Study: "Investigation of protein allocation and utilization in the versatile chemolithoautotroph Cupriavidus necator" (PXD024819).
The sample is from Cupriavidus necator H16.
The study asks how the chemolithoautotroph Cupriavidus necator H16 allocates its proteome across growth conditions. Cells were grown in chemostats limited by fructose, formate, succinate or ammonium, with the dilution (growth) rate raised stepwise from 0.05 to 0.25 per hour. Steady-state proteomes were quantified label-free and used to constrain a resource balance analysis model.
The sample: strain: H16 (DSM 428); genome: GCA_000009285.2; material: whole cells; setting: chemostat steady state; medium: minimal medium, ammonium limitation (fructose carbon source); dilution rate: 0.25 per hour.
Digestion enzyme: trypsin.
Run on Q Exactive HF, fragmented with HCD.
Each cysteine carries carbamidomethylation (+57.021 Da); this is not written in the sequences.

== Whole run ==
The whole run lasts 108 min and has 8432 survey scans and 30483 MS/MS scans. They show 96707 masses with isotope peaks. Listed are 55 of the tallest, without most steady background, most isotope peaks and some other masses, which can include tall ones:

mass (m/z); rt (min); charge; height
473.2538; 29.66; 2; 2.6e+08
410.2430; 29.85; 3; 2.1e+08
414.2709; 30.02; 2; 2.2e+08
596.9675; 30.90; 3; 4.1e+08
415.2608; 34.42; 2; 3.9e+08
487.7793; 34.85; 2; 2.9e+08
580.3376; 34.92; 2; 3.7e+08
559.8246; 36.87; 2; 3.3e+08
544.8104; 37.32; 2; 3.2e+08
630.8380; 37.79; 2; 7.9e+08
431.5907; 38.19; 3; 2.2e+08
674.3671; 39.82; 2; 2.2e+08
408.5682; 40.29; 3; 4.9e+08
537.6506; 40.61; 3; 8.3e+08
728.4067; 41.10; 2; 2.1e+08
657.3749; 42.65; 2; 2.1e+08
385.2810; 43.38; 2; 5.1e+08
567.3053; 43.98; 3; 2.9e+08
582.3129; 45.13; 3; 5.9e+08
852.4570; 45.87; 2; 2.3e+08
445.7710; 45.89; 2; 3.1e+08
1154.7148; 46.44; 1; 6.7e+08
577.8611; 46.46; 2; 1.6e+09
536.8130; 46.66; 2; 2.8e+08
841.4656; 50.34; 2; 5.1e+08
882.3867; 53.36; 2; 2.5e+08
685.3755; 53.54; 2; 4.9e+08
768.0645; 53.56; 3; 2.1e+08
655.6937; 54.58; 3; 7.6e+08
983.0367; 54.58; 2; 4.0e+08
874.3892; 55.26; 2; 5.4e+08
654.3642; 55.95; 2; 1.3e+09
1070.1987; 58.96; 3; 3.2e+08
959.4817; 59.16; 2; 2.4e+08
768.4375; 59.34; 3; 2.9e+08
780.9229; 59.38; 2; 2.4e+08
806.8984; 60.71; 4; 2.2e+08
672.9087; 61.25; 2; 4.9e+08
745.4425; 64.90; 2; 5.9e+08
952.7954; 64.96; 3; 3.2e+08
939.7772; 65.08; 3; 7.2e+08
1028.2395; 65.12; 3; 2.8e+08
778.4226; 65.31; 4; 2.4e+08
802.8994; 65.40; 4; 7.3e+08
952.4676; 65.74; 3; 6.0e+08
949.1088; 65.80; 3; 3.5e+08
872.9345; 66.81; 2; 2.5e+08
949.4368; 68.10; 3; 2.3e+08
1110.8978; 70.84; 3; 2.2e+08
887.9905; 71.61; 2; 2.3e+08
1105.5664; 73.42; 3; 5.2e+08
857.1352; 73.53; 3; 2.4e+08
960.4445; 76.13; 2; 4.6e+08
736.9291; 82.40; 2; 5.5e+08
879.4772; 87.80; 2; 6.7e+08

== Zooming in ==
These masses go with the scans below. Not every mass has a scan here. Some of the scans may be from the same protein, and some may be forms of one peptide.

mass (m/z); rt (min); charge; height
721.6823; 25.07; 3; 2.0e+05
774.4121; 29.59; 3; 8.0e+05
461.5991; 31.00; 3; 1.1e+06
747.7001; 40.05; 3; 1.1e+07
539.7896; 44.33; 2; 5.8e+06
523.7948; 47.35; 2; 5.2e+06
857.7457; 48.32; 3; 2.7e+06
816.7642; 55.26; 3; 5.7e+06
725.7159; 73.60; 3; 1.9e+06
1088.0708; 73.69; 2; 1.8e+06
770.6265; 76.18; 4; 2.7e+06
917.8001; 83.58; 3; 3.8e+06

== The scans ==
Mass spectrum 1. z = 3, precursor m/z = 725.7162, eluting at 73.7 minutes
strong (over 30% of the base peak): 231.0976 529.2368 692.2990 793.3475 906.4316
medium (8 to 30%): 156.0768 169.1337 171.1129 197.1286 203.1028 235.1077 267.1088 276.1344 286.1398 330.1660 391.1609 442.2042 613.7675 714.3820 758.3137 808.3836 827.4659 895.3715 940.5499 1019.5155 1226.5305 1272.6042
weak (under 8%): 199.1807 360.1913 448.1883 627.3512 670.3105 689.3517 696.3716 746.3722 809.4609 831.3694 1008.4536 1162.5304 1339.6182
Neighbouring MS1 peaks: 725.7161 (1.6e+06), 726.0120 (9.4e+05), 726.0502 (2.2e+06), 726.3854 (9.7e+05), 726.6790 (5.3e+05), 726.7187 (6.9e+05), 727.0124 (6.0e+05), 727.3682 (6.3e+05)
Annotated peaks: 156.0768 (y1), 442.2042 (y4), 529.2368 (y5), 692.2990 (y6), 793.3475 (y7), 906.4316 (y8), 1019.5155 (y9), 231.0976 (b2), 330.1660 (b3), 689.3517 (b6), 746.3722 (b7), 267.1088 (y2-17), 203.1028 (a2), 169.1337 (VP-28 internal), 197.1286 (VP internal), 360.1913 (PVY internal), 627.3512 (PVYGPL internal)
Assignment: TEVPVYGPLSLLITYSGTQH (very high)
Likely also present: GIDFQYLLSMIHDSFM[Oxidation]SR [z=3] - 171.1129 (b2), 286.1398 (b3), 758.3137 (y6), 895.3715 (y7), 1008.4536 (y8), 1226.5305 (y10), 1339.6182 (y11)

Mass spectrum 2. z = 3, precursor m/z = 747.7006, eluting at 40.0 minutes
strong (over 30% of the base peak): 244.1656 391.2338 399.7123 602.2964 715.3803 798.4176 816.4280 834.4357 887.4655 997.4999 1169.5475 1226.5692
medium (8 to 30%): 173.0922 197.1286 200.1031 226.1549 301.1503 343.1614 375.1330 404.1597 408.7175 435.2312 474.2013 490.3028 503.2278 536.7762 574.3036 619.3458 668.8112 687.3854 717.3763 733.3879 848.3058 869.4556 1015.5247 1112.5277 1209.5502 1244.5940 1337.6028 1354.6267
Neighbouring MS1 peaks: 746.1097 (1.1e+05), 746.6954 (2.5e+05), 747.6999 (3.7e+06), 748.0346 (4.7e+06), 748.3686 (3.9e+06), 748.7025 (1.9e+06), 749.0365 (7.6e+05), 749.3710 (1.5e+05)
Annotated peaks: 244.1656 (y2), 391.2338 (y3), 490.3028 (y4), 619.3458 (y5), 733.3879 (y6), 834.4357 (y7), 997.4999 (y8), 1112.5277 (y9), 1169.5475 (y10), 1226.5692 (y11), 1354.6267 (y12), 404.1597 (b3), 503.2278 (b4), 602.2964 (b5), 715.3803 (b6), 816.4280 (b7), 408.7175 (b7^2+), 887.4655 (b8), 1015.5247 (b9), 536.7762 (b10^2+), 1244.5940 (b12), 226.1549 (y2-18), 1209.5502 (y11-17), 1337.6028 (y12-17), 668.8112 (y12-18^2+), 798.4176 (b7-18), 399.7123 (b7-18^2+), 869.4556 (b8-18), 435.2312 (b8-18^2+), 574.3036 (a5), 687.3854 (a6), 173.0922 (TA internal), 200.1031 (AQ internal), 301.1503 (TAQ internal), 343.1614 (NEV internal), 375.1330 (CDV internal), 474.2013 (CDVV internal)
Assignment: KCDVVLTAQGGDYTNEVFPK (very high)

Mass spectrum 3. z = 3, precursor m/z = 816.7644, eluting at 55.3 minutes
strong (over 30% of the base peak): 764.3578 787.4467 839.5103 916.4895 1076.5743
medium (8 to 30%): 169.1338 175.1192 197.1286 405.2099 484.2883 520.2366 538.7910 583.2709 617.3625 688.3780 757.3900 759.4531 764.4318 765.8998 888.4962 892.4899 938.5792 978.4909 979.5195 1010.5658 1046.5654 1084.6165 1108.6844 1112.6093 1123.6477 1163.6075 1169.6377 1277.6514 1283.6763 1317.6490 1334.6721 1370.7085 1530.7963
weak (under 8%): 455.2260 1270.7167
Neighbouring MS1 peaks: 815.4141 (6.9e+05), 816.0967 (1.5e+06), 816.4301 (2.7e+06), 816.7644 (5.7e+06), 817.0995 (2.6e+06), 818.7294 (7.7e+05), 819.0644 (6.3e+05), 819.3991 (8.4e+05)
Annotated peaks: 175.1192 (y1), 617.3625 (y5), 764.4318 (y6), 892.4899 (y7), 979.5195 (y8), 1076.5743 (y9), 538.7910 (y9^2+), 1163.6075 (y10), 1277.6514 (y11), 1334.6721 (y12), 1530.7963 (y14), 765.8998 (y14^2+), 484.2883 (b4), 688.3780 (b6), 787.4467 (b7), 916.4895 (b8), 1112.6093 (b10), 1169.6377 (b11), 1283.6763 (b12), 1370.7085 (b13), 1317.6490 (y12-17), 757.3900 (y14-17^2+), 759.4531 (a7), 888.4962 (a8), 1084.6165 (a10), 169.1338 (PV-28 internal), 197.1286 (PV internal), 455.2260 (PVGNS internal)
Assignment: RLVDFGVEPVGNSPSQFSELLR with an M+2 precursor (very high)

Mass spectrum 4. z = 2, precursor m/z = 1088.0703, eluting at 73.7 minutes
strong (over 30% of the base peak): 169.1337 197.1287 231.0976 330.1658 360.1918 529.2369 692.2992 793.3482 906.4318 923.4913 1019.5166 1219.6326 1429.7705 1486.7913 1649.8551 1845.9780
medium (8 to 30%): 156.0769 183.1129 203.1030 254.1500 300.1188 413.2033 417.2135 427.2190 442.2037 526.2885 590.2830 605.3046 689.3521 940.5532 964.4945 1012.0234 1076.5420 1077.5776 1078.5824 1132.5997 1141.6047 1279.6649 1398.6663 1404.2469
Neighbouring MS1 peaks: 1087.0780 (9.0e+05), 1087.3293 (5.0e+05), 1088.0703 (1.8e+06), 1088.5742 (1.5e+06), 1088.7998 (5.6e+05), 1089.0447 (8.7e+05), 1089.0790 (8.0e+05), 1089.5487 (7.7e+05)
Same neutral mass as scan 1, at another charge and at about the same time. Recurring here: that scan's b6, y1, y4, y5, y6, y7, y8 and y9.
Annotated peaks: 156.0769 (y1), 442.2037 (y4), 529.2369 (y5), 692.2992 (y6), 793.3482 (y7), 906.4318 (y8), 1019.5166 (y9), 1132.5997 (y10), 1219.6326 (y11), 1429.7705 (y13), 1486.7913 (y14), 1649.8551 (y15), 1845.9780 (y17), 923.4913 (y17^2+), 231.0976 (b2), 330.1658 (b3), 427.2190 (b4), 526.2885 (b5), 689.3521 (b6), 203.1030 (a2), 169.1337 (VP-28 internal), 197.1287 (VP internal), 360.1918 (PVY internal), 417.2135 (PVYG internal)
Assignment: TEVPVYGPLSLLITYSGTQH (very high)

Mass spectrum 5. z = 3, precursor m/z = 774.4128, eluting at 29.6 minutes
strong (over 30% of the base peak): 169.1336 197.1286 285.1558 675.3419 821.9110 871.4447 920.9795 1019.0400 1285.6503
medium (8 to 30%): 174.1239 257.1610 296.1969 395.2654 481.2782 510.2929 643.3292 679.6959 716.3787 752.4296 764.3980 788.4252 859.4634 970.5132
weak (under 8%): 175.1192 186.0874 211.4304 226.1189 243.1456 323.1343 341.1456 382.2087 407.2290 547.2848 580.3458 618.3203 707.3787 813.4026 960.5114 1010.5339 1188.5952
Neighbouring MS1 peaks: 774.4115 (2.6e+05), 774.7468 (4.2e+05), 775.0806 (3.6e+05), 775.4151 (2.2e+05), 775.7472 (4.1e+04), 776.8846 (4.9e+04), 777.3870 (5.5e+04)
Annotated peaks: 175.1192 (y1), 547.2848 (y5), 618.3203 (y6), 675.3419 (y7), 788.4252 (y8), 859.4634 (y9), 960.5114 (y10), 1188.5952 (y13), 1285.6503 (y14), 643.3292 (y14^2+), 707.3787 (y15^2+), 764.3980 (y16^2+), 821.9110 (y17^2+), 871.4447 (y18^2+), 920.9795 (y19^2+), 970.5132 (y20^2+), 1019.0400 (y21^2+), 679.6959 (y21^3+), 285.1558 (b3), 382.2087 (b4), 481.2782 (b5), 580.3458 (b6), 813.4026 (y17-17^2+), 1010.5339 (y21-17^2+), 257.1610 (a3), 169.1336 (PV-28 internal), 186.0874 (GQ internal), 197.1286 (PV internal), 226.1189 (QP internal), 243.1456 (NK internal), 296.1969 (PVV internal), 395.2654 (PVVV internal), 510.2929 (PVVVD internal)
Assignment: VGQPVVVDNKPGGNTAIGAAETAR (very high)

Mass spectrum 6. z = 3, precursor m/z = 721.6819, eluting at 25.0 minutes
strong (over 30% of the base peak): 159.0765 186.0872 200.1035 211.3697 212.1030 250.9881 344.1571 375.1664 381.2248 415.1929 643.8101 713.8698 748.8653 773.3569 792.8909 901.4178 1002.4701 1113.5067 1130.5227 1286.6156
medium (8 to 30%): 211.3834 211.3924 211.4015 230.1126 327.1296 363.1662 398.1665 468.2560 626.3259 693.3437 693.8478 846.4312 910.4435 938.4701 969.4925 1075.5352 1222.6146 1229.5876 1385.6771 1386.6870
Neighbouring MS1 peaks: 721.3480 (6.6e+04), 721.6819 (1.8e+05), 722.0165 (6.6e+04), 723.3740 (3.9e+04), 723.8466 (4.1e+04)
Annotated peaks: 381.2248 (y3), 468.2560 (y4), 626.3259 (y6), 773.3569 (y7), 901.4178 (y9), 1002.4701 (y10), 1130.5227 (y11), 1229.5876 (y12), 1286.6156 (y13), 643.8101 (y13^2+), 1385.6771 (y14), 693.3437 (y14^2+), 792.8909 (y16^2+), 159.0765 (b2), 230.1126 (b3), 344.1571 (b4), 415.1929 (b5), 938.4701 (y10-64), 1113.5067 (y11-17), 1222.6146 (y13-64), 748.8653 (y15-17^2+), 212.1030 (b3-18), 327.1296 (b4-17), 398.1665 (b5-17), 186.0872 (AN internal), 200.1035 (AQ internal), 363.1662 (YAQ internal), 693.8478 (y14^2+ M+1), 1386.6870 (y14 M+1)
Assignment: ASANAYAQVGVQTGAM[Oxidation]SASPHK with an M+1 precursor (very high)

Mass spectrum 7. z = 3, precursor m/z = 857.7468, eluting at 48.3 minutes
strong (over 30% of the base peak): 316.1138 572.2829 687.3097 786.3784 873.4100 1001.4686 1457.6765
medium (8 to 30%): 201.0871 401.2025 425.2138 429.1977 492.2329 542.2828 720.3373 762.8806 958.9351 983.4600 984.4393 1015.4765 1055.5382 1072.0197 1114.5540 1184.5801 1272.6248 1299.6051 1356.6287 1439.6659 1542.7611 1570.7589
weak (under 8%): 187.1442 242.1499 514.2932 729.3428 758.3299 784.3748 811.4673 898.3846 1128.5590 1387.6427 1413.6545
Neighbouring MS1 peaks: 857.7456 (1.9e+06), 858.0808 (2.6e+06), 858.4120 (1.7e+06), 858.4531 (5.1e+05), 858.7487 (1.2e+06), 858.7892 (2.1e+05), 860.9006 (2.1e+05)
Annotated peaks: 425.2138 (y3), 572.2829 (y4), 687.3097 (y5), 786.3784 (y6), 873.4100 (y7), 1001.4686 (y8), 1114.5540 (y9), 1272.6248 (y11), 1387.6427 (y12), 958.9351 (y16^2+), 1015.4765 (y17^2+), 1072.0197 (y18^2+), 1128.5590 (y19^2+), 201.0871 (b2), 316.1138 (b3), 429.1977 (b4), 542.2828 (b5), 811.4673 (b7), 1055.5382 (b9), 1184.5801 (b10), 1299.6051 (b11), 1356.6287 (b12), 1457.6765 (b13), 729.3428 (b13^2+), 1570.7589 (b14), 983.4600 (y8-18), 984.4393 (y8-17), 492.2329 (y8-18^2+), 1439.6659 (b13-18), 720.3373 (b13-18^2+), 401.2025 (a4), 1542.7611 (a14), 242.1499 (IQ internal)
Assignment: AEDLLIREDEN[Deamidated]GTIQSVDFSYR (very high)

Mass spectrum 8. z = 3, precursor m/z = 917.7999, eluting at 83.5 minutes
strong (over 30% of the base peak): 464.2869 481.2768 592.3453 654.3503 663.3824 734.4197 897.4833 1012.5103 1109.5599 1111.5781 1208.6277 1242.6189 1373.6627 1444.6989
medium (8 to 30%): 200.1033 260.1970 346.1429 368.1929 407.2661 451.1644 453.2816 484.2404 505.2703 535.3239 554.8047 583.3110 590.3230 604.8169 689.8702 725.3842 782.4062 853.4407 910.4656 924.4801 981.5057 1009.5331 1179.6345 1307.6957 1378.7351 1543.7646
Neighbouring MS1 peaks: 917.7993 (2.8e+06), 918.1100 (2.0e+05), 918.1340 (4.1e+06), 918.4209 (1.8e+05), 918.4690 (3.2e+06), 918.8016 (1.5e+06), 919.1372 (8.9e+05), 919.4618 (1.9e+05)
Annotated peaks: 260.1970 (y2), 407.2661 (y3), 464.2869 (y4), 535.3239 (y5), 592.3453 (y6), 663.3824 (y7), 734.4197 (y8), 897.4833 (y9), 1012.5103 (y10), 1111.5781 (y11), 1242.6189 (y12), 1373.6627 (y13), 1444.6989 (y14), 1543.7646 (y15), 200.1033 (b3), 368.1929 (b5), 481.2768 (b6), 782.4062 (b9), 853.4407 (b10), 924.4801 (b11), 981.5057 (b12), 1109.5599 (b13), 1208.6277 (b14), 1307.6957 (b15), 1378.7351 (b16), 453.2816 (a6), 346.1429 (MVD internal), 484.2404 (PALSD internal), 583.3110 (PALSDV internal)
Assignment: GAAPALSDVAAGQVVAMMVDYAAGAGFIK (very high)

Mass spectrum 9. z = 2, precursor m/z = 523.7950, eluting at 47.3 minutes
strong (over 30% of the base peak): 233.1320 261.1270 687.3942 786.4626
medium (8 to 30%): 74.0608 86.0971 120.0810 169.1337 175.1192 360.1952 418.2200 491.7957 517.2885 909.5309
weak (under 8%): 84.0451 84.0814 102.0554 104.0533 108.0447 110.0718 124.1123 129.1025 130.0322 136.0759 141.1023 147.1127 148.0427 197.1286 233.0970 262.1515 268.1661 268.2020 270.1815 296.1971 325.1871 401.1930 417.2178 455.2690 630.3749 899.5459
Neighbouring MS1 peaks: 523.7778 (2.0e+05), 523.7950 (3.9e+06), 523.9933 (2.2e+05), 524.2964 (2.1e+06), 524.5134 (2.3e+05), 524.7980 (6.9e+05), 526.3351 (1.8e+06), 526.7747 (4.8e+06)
Annotated peaks: 175.1192 (y1), 418.2200 (y3), 517.2885 (y4), 630.3749 (y5), 687.3942 (y6), 786.4626 (y7), 899.5459 (y8), 261.1270 (b2), 360.1952 (b3), 417.2178 (b4), 401.1930 (y3-17), 197.1286 (b2-64), 296.1971 (b3-64), 233.1320 (a2), 491.7957 (p-64^2+), 270.1815 (IVG internal), 86.0971 (imm. L/I), 104.0533 (imm. M)
Assignment: M[Oxidation]IVGLVGWR (very high)

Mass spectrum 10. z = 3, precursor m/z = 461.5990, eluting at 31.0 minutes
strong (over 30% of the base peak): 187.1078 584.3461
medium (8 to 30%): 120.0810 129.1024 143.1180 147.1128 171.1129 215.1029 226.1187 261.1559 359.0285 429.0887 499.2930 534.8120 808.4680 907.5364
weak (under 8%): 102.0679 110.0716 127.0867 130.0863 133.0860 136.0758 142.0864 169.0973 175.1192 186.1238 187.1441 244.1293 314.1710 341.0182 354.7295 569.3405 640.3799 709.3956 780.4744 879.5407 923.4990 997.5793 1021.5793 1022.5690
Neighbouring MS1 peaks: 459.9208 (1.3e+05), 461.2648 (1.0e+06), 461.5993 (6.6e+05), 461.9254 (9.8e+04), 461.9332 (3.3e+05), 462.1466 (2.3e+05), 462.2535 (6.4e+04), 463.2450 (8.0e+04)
Annotated peaks: 147.1128 (y1), 261.1559 (y2), 997.5793 (y9), 499.2930 (y9^2+), 534.8120 (y10^2+), 584.3461 (y11^2+), 215.1029 (b2), 314.1710 (b3), 1022.5690 (b10), 129.1024 (y1-18), 130.0863 (y1-17), 244.1293 (y2-17), 187.1078 (a2), 143.1180 (VA-28 internal), 169.0973 (PA internal), 171.1129 (VA internal)
Assignment: DVVAAIREPAVNK with an M+1 precursor (very high)

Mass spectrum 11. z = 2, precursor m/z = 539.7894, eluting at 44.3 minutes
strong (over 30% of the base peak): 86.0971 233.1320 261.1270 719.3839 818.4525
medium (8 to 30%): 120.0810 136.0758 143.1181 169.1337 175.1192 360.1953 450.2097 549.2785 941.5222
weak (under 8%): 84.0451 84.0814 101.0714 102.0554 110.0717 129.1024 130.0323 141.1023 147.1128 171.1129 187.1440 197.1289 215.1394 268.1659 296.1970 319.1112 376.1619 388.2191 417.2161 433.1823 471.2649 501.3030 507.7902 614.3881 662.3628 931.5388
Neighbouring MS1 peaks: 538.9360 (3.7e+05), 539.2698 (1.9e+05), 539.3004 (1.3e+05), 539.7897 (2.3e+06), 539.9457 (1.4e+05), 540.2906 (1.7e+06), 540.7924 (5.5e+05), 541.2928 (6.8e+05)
Relative to scan 9, this peptide measures about 31.99 Da heavier. The peaks in common include scan 9's b2, b3, b4 and y1. Shifted by that mass: scan 9's y3 to 450.2097, y4 to 549.2785, y5 to 662.3628, y6 to 719.3839, y7 to 818.4525.
Annotated peaks: 175.1192 (y1), 450.2097 (y3), 549.2785 (y4), 662.3628 (y5), 719.3839 (y6), 818.4525 (y7), 931.5388 (y8), 261.1270 (b2), 360.1953 (b3), 417.2161 (b4), 376.1619 (y2-17), 433.1823 (y3-17), 197.1289 (b2-64), 296.1970 (b3-64), 233.1320 (a2), 507.7902 (p-64^2+), 143.1181 (GL-28 internal), 171.1129 (GL internal), 86.0971 (imm. L/I)
Assignment: M[Oxidation]IVGLVGW[Dioxidation]R (high)

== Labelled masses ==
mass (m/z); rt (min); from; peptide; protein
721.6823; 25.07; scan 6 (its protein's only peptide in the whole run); ASANAYAQVGVQTGAM[Oxidation]SASPHK with an M+1 precursor; fliS (rests on one peptide)
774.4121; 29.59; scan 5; VGQPVVVDNKPGGNTAIGAAETAR; Probable extra-cytoplasmic solute receptor (Q0K1Q4)
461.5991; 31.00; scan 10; DVVAAIREPAVNK with an M+1 precursor; Probable extra-cytoplasmic solute receptor (Q0K1Q4)
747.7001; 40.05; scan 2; KCDVVLTAQGGDYTNEVFPK; asd
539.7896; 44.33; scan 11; M[Oxidation]IVGLVGW[Dioxidation]R; asd
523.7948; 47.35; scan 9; M[Oxidation]IVGLVGWR; asd
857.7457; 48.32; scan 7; AEDLLIREDEN[Deamidated]GTIQSVDFSYR; DUF4845 domain-containing protein (Q0K8N2)
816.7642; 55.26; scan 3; RLVDFGVEPVGNSPSQFSELLR with an M+2 precursor; Probable extra-cytoplasmic solute receptor (Q0K1Q4)
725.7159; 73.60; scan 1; TEVPVYGPLSLLITYSGTQH; DUF4845 domain-containing protein (Q0K8N2)
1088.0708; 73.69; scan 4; TEVPVYGPLSLLITYSGTQH; DUF4845 domain-containing protein (Q0K8N2)
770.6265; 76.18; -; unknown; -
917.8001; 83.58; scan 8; GAAPALSDVAAGQVVAMMVDYAAGAGFIK; Probable extra-cytoplasmic solute receptor (Q0K1Q4)

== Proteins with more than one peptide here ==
- Scans 1, 4 and 7: 2 peptides of DUF4845 domain-containing protein (H16_A2556, Q0K8N2). These scans cover residues 89-130 of its 130 residues.
- Scans 2, 9 and 11: 2 peptides of Aspartate-semialdehyde dehydrogenase (asd, Q0K8H1). These scans cover residues 1-9 and 64-83 of its 378 residues.
- Scans 3, 5, 8 and 10: 4 peptides of Probable extra-cytoplasmic solute receptor (H16_B1280, Q0K1Q4). These scans cover residues 62-85, 190-218 and 275-309 of its 328 residues.